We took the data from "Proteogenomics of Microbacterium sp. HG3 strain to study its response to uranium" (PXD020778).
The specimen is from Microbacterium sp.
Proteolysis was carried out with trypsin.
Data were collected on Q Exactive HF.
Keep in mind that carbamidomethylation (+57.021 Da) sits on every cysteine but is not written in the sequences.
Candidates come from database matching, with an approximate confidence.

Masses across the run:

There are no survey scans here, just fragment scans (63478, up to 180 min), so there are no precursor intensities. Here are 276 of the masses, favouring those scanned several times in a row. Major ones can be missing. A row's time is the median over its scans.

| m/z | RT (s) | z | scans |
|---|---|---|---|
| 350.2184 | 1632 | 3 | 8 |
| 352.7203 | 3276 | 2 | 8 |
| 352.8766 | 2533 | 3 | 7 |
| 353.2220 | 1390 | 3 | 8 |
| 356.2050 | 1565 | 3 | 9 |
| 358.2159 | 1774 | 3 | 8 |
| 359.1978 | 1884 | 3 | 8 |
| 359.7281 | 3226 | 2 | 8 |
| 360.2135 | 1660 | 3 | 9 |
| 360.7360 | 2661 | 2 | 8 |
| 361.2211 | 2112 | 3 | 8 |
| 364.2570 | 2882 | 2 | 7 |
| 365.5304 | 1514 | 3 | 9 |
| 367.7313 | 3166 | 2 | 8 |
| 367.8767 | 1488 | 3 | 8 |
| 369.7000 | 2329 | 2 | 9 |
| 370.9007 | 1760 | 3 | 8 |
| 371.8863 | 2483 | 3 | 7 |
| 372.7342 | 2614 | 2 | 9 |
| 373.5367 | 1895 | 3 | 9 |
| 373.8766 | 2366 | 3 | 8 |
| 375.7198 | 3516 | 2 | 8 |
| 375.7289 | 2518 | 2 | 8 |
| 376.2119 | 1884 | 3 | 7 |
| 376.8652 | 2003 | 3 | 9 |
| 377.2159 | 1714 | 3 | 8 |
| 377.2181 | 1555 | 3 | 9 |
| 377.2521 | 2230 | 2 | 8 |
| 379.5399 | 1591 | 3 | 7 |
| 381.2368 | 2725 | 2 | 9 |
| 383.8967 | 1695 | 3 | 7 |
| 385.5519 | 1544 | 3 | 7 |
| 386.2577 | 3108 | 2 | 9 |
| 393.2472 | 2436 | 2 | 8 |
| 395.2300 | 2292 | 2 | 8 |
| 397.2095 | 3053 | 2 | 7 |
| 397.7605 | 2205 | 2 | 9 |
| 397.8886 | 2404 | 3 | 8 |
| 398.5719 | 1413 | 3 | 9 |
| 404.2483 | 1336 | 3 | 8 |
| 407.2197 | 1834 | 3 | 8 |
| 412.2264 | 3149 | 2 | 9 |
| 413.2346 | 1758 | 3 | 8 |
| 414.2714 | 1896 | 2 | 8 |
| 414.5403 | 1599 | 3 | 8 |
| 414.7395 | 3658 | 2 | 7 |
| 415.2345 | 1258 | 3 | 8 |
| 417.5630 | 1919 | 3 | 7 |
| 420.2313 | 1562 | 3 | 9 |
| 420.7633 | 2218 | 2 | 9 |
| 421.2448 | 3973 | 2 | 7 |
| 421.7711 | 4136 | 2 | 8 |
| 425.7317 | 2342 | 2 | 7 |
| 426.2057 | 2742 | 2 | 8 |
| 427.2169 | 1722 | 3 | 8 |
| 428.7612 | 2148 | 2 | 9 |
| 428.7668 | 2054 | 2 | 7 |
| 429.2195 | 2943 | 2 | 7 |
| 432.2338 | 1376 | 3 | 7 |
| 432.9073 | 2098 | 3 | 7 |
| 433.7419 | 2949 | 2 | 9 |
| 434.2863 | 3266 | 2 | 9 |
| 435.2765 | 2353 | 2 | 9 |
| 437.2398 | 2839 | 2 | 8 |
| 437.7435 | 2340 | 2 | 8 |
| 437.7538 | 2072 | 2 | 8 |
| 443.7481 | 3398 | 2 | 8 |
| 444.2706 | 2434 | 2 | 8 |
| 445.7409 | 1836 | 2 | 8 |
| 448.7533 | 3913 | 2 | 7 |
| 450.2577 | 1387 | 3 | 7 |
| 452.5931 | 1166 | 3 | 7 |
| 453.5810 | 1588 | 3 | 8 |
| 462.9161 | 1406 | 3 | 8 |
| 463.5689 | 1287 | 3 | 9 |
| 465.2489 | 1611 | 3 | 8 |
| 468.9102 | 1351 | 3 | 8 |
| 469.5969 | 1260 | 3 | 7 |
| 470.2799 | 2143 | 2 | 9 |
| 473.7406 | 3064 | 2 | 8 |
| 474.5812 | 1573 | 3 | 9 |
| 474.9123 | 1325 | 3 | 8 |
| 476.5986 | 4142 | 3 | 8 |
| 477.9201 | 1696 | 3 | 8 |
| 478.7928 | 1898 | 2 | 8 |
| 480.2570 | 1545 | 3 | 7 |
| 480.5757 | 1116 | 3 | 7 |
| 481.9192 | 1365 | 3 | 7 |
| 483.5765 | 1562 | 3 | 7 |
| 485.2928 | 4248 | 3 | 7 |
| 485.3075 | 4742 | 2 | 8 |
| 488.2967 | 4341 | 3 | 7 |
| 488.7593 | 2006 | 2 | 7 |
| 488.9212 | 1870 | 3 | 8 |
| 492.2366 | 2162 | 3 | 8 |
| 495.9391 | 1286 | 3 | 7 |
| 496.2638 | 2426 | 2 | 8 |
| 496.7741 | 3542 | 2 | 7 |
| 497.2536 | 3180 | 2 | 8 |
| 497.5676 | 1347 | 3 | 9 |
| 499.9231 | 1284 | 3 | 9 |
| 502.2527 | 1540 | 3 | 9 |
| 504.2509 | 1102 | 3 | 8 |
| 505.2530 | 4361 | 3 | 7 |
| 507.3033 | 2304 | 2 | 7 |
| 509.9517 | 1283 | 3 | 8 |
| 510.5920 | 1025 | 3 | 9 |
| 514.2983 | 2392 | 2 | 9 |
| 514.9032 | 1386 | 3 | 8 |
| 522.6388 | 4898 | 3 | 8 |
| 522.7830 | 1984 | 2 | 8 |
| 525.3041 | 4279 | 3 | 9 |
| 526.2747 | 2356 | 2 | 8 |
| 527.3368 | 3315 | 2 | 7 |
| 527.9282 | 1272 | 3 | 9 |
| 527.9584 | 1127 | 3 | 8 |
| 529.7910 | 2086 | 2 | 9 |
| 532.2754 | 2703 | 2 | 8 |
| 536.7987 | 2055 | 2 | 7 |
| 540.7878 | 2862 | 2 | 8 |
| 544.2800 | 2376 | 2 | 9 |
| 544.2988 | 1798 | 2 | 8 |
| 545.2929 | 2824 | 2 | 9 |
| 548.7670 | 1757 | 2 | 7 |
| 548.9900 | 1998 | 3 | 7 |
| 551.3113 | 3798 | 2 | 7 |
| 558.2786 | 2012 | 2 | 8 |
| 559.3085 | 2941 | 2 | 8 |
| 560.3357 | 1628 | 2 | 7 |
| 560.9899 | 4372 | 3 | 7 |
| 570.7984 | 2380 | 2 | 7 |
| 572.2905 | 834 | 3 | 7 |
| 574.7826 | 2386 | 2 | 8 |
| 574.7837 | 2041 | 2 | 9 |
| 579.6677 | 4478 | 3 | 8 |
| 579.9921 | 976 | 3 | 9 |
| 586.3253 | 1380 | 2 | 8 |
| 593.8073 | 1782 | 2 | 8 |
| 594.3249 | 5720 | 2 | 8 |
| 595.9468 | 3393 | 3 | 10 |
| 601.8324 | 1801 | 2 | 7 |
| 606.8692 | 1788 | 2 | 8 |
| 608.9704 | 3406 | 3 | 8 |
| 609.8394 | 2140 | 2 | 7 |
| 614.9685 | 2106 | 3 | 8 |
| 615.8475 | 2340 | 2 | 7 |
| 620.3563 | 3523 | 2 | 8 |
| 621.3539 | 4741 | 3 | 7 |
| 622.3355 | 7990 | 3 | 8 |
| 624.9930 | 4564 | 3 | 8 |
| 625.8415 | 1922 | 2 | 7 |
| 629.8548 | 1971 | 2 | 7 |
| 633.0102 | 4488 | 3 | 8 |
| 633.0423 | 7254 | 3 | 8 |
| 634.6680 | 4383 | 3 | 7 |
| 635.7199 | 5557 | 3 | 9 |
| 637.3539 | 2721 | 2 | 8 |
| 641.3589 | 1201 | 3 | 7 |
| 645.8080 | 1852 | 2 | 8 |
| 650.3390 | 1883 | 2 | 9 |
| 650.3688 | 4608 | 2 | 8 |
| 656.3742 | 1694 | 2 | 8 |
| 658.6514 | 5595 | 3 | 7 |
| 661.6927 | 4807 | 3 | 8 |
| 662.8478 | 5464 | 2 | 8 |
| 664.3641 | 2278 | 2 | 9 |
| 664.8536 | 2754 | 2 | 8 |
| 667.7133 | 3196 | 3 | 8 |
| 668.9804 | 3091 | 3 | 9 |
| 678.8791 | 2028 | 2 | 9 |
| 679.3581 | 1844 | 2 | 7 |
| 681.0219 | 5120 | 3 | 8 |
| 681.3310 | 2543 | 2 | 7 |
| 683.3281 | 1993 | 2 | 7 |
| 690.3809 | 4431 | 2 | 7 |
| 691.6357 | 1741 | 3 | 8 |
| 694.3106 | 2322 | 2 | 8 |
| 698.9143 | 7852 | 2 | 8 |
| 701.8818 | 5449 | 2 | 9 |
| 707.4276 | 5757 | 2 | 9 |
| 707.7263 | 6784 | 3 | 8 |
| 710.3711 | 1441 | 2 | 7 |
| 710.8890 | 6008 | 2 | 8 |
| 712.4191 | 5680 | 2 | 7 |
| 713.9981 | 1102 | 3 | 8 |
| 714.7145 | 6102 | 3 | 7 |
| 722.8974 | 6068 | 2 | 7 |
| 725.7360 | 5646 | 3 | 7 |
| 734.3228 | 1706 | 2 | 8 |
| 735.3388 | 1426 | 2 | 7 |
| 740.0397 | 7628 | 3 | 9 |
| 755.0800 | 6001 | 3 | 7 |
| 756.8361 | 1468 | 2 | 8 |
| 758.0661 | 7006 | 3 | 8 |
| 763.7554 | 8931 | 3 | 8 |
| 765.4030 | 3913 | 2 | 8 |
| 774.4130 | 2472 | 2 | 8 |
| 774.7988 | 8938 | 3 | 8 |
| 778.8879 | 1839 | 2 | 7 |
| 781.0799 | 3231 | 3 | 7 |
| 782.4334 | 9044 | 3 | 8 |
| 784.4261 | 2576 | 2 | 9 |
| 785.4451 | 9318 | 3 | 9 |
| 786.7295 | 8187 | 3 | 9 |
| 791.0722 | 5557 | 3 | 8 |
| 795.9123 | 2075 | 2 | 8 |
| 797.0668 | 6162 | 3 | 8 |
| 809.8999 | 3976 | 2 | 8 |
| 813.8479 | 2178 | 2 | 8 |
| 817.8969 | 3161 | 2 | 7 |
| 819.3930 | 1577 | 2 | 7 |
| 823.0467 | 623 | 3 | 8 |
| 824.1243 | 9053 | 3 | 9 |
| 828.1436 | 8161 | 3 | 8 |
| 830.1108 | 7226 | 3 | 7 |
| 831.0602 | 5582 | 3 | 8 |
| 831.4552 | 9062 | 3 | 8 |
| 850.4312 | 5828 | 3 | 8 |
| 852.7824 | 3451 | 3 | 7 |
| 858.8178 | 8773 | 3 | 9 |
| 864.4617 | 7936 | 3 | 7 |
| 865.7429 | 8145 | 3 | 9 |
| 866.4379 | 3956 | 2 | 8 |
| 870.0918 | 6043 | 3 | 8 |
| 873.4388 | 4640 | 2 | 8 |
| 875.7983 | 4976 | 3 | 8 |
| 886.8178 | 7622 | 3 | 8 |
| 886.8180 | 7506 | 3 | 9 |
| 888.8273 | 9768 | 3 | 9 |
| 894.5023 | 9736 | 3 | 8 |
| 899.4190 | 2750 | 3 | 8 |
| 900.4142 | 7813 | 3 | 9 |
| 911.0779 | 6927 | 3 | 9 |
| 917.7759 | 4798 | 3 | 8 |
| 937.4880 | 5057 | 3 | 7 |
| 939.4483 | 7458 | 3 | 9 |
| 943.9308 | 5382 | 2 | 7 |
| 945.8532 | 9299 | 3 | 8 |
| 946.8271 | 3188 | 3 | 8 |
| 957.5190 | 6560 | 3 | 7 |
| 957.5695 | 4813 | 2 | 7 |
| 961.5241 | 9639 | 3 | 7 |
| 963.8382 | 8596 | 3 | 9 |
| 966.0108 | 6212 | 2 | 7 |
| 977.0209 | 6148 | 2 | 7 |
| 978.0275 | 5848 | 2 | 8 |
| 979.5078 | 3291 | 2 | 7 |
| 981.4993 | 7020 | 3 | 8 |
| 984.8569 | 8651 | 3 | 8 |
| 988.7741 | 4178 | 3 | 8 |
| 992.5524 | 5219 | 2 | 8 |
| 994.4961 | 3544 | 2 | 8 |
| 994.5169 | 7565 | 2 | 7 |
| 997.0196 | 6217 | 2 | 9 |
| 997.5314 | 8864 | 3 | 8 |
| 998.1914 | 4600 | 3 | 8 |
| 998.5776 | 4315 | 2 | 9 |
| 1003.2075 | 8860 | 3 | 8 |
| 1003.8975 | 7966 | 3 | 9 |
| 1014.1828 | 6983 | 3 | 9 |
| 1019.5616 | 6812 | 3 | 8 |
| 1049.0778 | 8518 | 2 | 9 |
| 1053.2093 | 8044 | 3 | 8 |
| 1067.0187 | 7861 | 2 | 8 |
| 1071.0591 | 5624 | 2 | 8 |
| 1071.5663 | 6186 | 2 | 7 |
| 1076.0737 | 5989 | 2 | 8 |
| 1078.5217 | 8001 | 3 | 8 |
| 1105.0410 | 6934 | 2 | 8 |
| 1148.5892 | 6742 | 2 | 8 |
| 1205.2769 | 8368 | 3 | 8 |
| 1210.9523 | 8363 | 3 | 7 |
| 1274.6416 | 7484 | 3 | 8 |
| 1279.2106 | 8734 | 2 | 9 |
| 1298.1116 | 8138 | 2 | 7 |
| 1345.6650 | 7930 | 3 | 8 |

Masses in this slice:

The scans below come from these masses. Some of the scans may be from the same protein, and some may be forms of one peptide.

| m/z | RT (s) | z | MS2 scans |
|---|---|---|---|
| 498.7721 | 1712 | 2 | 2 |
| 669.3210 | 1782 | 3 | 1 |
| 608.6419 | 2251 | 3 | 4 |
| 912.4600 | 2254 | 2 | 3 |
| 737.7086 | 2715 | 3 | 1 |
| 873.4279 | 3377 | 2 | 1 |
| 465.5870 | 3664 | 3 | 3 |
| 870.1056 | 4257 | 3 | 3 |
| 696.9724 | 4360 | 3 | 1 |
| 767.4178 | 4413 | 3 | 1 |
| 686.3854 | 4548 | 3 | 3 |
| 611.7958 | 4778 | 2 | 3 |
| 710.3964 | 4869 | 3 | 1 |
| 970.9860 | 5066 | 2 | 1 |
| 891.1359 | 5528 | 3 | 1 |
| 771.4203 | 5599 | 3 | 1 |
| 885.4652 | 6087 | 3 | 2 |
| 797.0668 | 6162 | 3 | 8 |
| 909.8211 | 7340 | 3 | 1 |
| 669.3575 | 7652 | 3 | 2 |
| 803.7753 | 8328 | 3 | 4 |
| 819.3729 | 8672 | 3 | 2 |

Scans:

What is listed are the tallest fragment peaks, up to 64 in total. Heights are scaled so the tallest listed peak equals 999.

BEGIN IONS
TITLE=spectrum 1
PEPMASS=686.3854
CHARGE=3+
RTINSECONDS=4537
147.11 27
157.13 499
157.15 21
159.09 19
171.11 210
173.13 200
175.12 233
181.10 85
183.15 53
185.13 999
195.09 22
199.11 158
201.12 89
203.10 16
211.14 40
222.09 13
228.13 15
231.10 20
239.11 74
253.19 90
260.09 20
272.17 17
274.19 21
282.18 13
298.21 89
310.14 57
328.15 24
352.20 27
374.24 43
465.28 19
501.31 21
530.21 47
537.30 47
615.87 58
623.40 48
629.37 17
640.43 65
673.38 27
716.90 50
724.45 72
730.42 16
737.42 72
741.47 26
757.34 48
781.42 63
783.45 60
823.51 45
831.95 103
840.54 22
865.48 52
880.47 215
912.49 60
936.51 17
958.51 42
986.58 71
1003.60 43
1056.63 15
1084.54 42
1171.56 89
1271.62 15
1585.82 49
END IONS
Top hit: LALPTESDNLYVTPLVRR (99%)
Peak assignments: 185.13 b2, 157.13 a2, 175.12 y1, 880.47 y15++, 171.11 int(PT-CO), 173.13 int(VT-CO), 199.11 int(PT), 831.95 y14++, 201.12 int(VT), 298.21 b3, 181.10 int(PT-H2O), 724.45 y6-NH3, 986.58 y8-NH3, 640.43 y5, 781.42 y13++, 615.87 y10++, 310.14 int(PTE-H2O), 183.15 int(LP-CO), 716.90 y12++, 623.40 y5-NH3, 530.21 int(PTESD), 823.51 y7-NH3, 1003.60 y8, 211.14 int(LP), 673.38 y11++, 741.47 y6, 328.15 int(PTE), 840.54 y7, 231.10 int(TE), 203.10 int(TE-CO), 228.13 int(NL), 282.18 int(ALP)

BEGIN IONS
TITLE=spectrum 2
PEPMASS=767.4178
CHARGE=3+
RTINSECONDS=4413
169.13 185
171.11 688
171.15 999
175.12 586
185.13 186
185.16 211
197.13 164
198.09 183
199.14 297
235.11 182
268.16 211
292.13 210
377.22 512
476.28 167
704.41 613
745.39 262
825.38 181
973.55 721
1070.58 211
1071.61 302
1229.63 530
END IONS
Top hit: no confident match

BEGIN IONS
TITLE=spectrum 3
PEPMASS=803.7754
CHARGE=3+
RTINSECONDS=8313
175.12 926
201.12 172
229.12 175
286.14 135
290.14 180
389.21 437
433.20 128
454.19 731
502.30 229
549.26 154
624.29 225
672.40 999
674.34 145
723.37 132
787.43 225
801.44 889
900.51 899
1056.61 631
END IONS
Top hit: AIGFDLGIPGPSDLGVVEGLLVDR (80%); else AIGFDLGIPGPSDLGVVEGLIVDR (10%)
Peak assignments for the leading candidate: 672.40 y6, 175.12 y1, 900.51 y8, 801.44 y7, 454.19 int(PGPSD), 1056.61 y10, 389.21 b4, 502.30 y4, 787.43 b8, 290.14 y2, 229.12 int(DL), 201.12 int(DL-CO), 674.34 b7, 286.14 int(DLG), 433.20 int(IGFD)

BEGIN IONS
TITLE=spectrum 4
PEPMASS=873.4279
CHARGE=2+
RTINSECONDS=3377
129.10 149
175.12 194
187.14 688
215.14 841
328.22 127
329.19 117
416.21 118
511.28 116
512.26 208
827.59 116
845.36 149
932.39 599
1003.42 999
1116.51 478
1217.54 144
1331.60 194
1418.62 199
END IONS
Top hit: TLLSNTIASSMDEHAR (99%)
Peak assignments: 1003.42 y9, 215.14 b2, 187.14 a2, 932.39 y8, 1116.51 y10, 512.26 y4, 1418.62 y13, 175.12 y1, 1331.60 y12, 845.36 y7, 328.22 b3, 416.21 int(LSNT)

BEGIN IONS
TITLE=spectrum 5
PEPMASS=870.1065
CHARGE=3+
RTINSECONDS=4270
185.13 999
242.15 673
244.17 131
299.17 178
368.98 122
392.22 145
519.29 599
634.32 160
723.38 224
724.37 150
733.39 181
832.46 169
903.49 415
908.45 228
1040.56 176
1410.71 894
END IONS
Top hit: AILQGLDAGCQAPMAAHAVVDGSSIR (90%)
Peak assignments: 185.13 b2, 1410.71 y14, 242.15 int(LQ), 519.29 y5, 903.49 y9, 733.39 y7, 299.17 int(LQG), 1040.56 y10, 832.46 y8, 634.32 y6

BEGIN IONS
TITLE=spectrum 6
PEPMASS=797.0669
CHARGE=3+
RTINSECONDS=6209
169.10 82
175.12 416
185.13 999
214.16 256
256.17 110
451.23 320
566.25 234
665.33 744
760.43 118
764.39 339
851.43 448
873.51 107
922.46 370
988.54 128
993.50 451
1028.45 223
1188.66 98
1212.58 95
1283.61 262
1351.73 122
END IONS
Top hit: ALAPAFPHDAEYLAASVVDFER (99%)
Peak assignments: 185.13 b2, 665.33 y5, 993.50 y9, 851.43 y7, 175.12 y1, 922.46 y8, 764.39 y6, 451.23 y3, 1283.61 b12, 566.25 y4, 256.17 b3, 169.10 int(AP)

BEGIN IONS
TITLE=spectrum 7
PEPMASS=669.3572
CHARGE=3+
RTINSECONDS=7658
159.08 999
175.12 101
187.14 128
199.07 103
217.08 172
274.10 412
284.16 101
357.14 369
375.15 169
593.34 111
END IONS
Top hit: SADTIVDALERELTFLGR (90%)
Peak assignments: 159.08 b2, 274.10 b3, 357.14 b4-H2O, 217.08 int(DT), 375.15 b4, 593.34 y5, 199.07 int(DT-H2O), 175.12 y1

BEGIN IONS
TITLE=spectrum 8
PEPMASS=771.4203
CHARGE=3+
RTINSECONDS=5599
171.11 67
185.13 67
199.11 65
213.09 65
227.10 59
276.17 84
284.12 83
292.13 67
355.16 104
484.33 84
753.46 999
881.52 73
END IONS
Top hit: LGIPADFVTPEQYQPTAPIVR (60%)
Peak assignments: 753.46 y7, 355.16 int(PEQ), 484.33 y4, 284.12 int(PAD), 881.52 y8, 171.11 b2, 292.13 int(QY), 199.11 int(TP), 227.10 int(PE)

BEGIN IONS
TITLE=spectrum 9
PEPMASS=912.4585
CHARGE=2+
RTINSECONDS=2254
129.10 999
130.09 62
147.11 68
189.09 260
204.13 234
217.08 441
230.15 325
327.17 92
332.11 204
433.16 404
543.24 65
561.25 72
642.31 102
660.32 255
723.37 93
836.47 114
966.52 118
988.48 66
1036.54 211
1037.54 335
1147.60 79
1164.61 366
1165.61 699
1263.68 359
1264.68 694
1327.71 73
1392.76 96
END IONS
Top hit: SEDTKVQAELRESFGK (99%)
Peak assignments: 129.10 y1-H2O, 217.08 b2, 433.16 b4, 1164.61 y10, 1263.68 y11, 230.15 int(TK), 189.09 a2, 660.32 b6, 204.13 y2, 1036.54 y9, 332.11 b3, 836.47 y7, 642.31 b6-H2O, 723.37 y6, 561.25 b5, 147.11 y1, 988.48 b9, 543.24 b5-H2O, 130.09 y1-NH3

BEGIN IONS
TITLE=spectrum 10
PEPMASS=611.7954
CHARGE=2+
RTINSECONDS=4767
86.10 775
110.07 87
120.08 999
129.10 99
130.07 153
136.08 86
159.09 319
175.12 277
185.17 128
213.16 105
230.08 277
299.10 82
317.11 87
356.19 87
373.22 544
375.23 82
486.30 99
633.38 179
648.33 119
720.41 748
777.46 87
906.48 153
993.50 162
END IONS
Top hit: DNSWSFIPTR (99%)
Peak assignments: 120.08 Imm-F, 86.10 Imm-L/I, 720.41 y6, 373.22 y3, 159.09 Imm-W, 175.12 y1, 230.08 b2, 633.38 y5, 993.50 y8, 906.48 y7, 486.30 y4, 356.19 y3-NH3, 317.11 b3, 299.10 b3-H2O

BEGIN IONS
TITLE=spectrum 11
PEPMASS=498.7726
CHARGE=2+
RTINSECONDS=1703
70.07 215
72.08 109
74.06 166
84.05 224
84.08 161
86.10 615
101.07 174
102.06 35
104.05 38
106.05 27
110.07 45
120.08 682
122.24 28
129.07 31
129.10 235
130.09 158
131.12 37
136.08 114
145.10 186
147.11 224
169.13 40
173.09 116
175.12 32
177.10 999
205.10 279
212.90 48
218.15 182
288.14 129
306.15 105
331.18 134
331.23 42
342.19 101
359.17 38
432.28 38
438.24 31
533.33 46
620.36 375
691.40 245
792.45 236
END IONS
Top hit: GFTASTTLAK (99%)
Peak assignments: 177.10 a2, 120.08 Imm-F, 86.10 Imm-L/I, 620.36 y6, 205.10 b2, 691.40 y7, 792.45 y8, 129.10 y1-H2O, 147.11 y1, 145.10 int(TA-CO), 218.15 y2, 74.06 Imm-T, 84.08 Imm-K-NH3, 130.09 y1-NH3, 288.14 b3-H2O, 173.09 int(TA), 306.15 b3, 533.33 y5, 331.23 y3, 359.17 b4-H2O, 432.28 y4

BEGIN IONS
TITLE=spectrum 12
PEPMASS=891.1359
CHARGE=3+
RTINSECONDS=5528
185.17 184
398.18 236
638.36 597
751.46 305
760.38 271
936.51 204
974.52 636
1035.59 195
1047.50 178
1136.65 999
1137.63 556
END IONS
Top hit: REPVGVIGQVTPWNYPLNM(ox)AVWK selected as M+1 (55%)
Peak assignments: 1136.65 b11, 974.52 y8, 638.36 b6, 751.46 b7, 398.18 int(PWN), 1035.59 b10

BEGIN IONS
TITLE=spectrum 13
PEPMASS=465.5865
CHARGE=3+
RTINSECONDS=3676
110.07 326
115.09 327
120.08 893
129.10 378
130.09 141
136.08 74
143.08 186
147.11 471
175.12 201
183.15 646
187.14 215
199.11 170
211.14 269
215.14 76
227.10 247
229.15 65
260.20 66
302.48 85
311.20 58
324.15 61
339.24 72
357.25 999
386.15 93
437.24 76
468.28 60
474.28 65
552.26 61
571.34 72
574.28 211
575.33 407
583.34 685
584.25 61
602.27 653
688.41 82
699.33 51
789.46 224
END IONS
Top hit: not identified

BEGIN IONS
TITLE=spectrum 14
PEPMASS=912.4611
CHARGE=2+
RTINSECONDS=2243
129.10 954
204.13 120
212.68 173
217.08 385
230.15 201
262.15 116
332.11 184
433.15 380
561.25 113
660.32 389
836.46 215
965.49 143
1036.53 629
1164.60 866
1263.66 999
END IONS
Same precursor as scan 9 and at about the same time. Shared peaks include scan 9's b4, b5, b6, y2, y7, y9, y10 and y11.
Top hit: SEDTKVQAELRESFGK (99%)
Peak assignments: 1263.66 y11, 129.10 y1-H2O, 1164.60 y10, 1036.53 y9, 660.32 b6, 217.08 b2, 433.15 b4, 836.46 y7, 230.15 int(TK), 332.11 b3, 965.49 y8, 204.13 y2, 561.25 b5

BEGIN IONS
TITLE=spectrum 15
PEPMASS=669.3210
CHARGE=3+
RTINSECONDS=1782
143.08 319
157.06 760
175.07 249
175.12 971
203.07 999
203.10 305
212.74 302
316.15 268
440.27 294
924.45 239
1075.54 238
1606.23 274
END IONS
Top hit: SDIYDSLHFDEKDKHR selected as M+1 (75%)
Peak assignments: 203.07 b2, 175.12 y1, 440.27 y3, 316.15 b3, 175.07 a2

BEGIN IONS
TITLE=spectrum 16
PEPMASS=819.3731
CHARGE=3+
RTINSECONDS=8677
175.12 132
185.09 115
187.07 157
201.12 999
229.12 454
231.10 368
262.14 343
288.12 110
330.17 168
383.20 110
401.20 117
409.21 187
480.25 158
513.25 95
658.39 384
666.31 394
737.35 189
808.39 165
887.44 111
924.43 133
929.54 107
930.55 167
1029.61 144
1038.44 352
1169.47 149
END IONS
Top hit: DLTTDVELLGETMDDAAGEAFDK (99%)
Peak assignments: 201.12 a2, 229.12 b2, 666.31 y6, 231.10 int(ET), 1038.44 y10, 262.14 y2, 737.35 y7, 409.21 y3, 330.17 b3, 808.39 y8, 480.25 y4, 187.07 int(GE), 1169.47 y11, 401.20 int(LGET), 887.44 b8, 288.12 int(GET)

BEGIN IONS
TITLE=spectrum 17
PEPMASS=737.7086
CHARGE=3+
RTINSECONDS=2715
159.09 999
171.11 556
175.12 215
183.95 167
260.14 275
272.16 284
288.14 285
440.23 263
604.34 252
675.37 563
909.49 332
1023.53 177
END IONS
Top hit: GITWIDDSKATNPHAAASSLR (90%)
Peak assignments: 159.09 Imm-W, 171.11 b2, 909.49 y9, 288.14 int(TW), 272.16 b3, 260.14 int(TW-CO), 440.23 b4-H2O, 604.34 y6, 175.12 y1, 1023.53 y10

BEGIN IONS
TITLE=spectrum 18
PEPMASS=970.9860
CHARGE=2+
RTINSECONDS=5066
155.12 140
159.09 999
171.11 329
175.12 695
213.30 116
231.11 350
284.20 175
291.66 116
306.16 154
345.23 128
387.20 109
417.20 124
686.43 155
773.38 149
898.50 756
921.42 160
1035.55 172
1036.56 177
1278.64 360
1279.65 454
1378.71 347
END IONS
Top hit: VMWFVNEHPDLVEGIR (99%)
Peak assignments: 159.09 Imm-W, 898.50 y8, 175.12 y1, 1278.64 y11, 231.11 b2, 171.11 int(GI), 1036.56 y9 isotope, 1035.55 y9, 686.43 y6, 345.23 y3, 417.20 b3

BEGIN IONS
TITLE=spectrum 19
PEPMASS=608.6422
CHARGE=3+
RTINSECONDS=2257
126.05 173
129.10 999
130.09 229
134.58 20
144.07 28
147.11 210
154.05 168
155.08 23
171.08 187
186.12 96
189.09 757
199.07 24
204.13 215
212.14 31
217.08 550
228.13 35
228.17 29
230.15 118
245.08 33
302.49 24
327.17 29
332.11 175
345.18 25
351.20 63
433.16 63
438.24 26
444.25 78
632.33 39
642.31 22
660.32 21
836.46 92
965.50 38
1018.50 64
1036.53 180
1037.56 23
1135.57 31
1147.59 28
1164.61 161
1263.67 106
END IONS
Same neutral mass as scan 9, at another charge and at about the same time. Recurring here: that scan's b4, b6, y1, y2, y7, y9, y10 and y11.
Top hit: SEDTKVQAELRESFGK (99%)
Peak assignments: 129.10 y1-H2O, 189.09 a2, 217.08 b2, 130.09 y1-NH3, 204.13 y2, 147.11 y1, 1036.53 y9, 332.11 b3, 1164.61 y10, 230.15 int(TK), 1263.67 y11, 186.12 y2-H2O, 836.46 y7, 444.25 int(DTKV), 433.16 b4, 351.20 y3, 632.33 y11++, 965.50 y8, 228.13 int(VQ), 245.08 int(ED), 212.14 int(TK-H2O), 327.17 int(DTK-H2O), 228.17 int(KV), 438.24 y4, 345.18 int(DTK), 199.07 b2-H2O, 642.31 b6-H2O, 660.32 b6

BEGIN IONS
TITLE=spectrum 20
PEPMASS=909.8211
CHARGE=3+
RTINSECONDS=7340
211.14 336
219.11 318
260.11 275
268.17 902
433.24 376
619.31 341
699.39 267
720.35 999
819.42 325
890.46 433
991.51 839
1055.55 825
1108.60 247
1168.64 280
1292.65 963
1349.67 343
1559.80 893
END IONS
Top hit: MQGLGVIADAVLPLGPGFTAVTGETGAGK (90%)
Peak assignments: 720.35 y8, 1292.65 y14, 268.17 int(PLG), 1559.80 y17, 991.51 y11, 1055.55 b11, 890.46 y10, 433.24 y5, 1349.67 y15, 619.31 y7, 211.14 int(LP), 819.42 y9, 1168.64 b12, 260.11 b2, 699.39 b7

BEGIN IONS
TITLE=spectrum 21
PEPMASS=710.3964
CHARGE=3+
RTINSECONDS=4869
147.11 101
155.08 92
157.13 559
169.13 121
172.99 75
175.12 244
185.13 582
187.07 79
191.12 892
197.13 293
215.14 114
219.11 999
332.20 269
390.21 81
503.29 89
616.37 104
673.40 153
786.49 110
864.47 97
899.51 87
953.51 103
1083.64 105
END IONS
Top hit: FAIAETEQRPTVLGLIASGR (90%)
Peak assignments: 219.11 b2, 191.12 a2, 185.13 int(AI), 157.13 int(AI-CO), 332.20 b3, 175.12 y1, 673.40 y7, 786.49 y8, 1083.64 y11, 616.37 y6, 503.29 y5, 390.21 y4

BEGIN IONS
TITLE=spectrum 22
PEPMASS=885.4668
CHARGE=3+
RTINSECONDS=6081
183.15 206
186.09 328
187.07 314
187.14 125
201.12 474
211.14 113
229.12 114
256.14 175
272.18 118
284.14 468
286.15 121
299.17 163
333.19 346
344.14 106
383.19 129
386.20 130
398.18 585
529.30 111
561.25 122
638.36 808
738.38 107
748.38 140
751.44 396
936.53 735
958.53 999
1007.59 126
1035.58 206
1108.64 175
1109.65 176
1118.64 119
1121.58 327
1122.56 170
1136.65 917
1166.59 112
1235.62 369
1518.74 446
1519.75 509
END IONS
Top hit: REPVGVIGQVTPWNYPLNMAVWK (99%)
Peak assignments: 958.53 y8, 1136.65 b11, 638.36 b6, 936.53 b9, 398.18 int(PWN), 1519.75 y12 isotope, 201.12 int(VT), 284.14 int(PW), 1518.74 y12, 751.44 b7, 1235.62 y10, 333.19 y2, 186.09 int(GQ), 1121.58 y9, 1035.58 b10, 183.15 int(PL-CO), 1109.65 a11 isotope, 256.14 int(PW-CO), 1108.64 a11, 299.17 int(IGQ), 748.38 y6, 386.20 int(GQVT), 383.19 int(EPVG), 1007.59 a10, 286.15 b2, 1118.64 b11-H2O, 211.14 int(PL)

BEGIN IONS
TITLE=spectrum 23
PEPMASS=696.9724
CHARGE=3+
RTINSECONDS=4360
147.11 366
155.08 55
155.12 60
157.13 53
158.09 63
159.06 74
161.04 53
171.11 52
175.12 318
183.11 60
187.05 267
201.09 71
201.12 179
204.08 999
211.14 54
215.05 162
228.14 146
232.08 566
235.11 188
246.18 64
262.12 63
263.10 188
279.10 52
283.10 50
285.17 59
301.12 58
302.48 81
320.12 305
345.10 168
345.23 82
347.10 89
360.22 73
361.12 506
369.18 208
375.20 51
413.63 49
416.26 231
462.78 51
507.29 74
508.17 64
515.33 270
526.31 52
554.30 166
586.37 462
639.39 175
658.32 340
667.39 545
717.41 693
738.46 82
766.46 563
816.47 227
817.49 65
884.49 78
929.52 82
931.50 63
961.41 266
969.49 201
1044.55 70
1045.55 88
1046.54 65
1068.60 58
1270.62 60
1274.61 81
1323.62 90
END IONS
Top hit: CAELCGEYHSMMLFNVK (90%)
Peak assignments: 204.08 a2, 232.08 b2, 361.12 b3, 147.11 y1, 969.49 y8, 347.10 int(CGE), 507.29 y4, 360.22 y3, 246.18 y2, 375.20 int(LFN)

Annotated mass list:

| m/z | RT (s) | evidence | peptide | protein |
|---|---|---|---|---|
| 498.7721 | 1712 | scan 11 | GFTASTTLAK | - |
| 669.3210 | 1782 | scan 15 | SDIYDSLHFDEKDKHR selected as M+1 (uncertain) | - |
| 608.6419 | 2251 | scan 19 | SEDTKVQAELRESFGK | rplY |
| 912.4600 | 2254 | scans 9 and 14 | SEDTKVQAELRESFGK | rplY |
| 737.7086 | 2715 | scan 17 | GITWIDDSKATNPHAAASSLR | murD |
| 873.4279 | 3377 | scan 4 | TLLSNTIASSMDEHAR | tsaD |
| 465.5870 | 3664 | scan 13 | unlabelled | - |
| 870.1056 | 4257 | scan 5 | AILQGLDAGCQAPMAAHAVVDGSSIR | - |
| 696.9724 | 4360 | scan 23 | CAELCGEYHSMMLFNVK | coxB |
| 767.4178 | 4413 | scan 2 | unlabelled | - |
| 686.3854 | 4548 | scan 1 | LALPTESDNLYVTPLVRR | - |
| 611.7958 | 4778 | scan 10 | DNSWSFIPTR | coxB |
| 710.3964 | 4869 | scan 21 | FAIAETEQRPTVLGLIASGR | - |
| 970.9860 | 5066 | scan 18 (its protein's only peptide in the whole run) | VMWFVNEHPDLVEGIR | 3-hydroxyisobutyryl-CoA hydrolase (A0A4Y4B730) (rests on one peptide) |
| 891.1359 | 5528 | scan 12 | REPVGVIGQVTPWNYPLNM(ox)AVWK selected as M+1 (uncertain) | betB, if the peptide is right |
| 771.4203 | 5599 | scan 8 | LGIPADFVTPEQYQPTAPIVR (uncertain) | - |
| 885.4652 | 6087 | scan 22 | REPVGVIGQVTPWNYPLNMAVWK | betB |
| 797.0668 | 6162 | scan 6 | ALAPAFPHDAEYLAASVVDFER | - |
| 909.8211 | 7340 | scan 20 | MQGLGVIADAVLPLGPGFTAVTGETGAGK | - |
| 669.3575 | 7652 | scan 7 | SADTIVDALERELTFLGR | - |
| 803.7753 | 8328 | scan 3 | AIGFDLGIPGPSDLGVVEGLLVDR (I or L uncertain) | murD |
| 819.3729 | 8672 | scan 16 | DLTTDVELLGETMDDAAGEAFDK | tsaD |

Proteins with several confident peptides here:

- Scans 3 and 17: 2 peptides of UDP-N-acetylmuramoylalanine--D-glutamate ligase (murD, A0AAJ5VDN7, Microbacterium maritypicum). These scans cover residues 267-290 and 362-382 of its 511 residues.
- Scans 4 and 16: 2 peptides of tRNA N6-adenosine threonylcarbamoyltransferase (tsaD, A0A4Y4B9K2, Microbacterium maritypicum). These scans cover residues 25-40 and 151-173 of its 355 residues.
- Scans 10 and 23: 2 peptides of Cytochrome c oxidase subunit II (coxB, A0ACD4B9L5, Microbacterium maritypicum). These scans cover residues 220-229 and 237-253 of its 300 residues.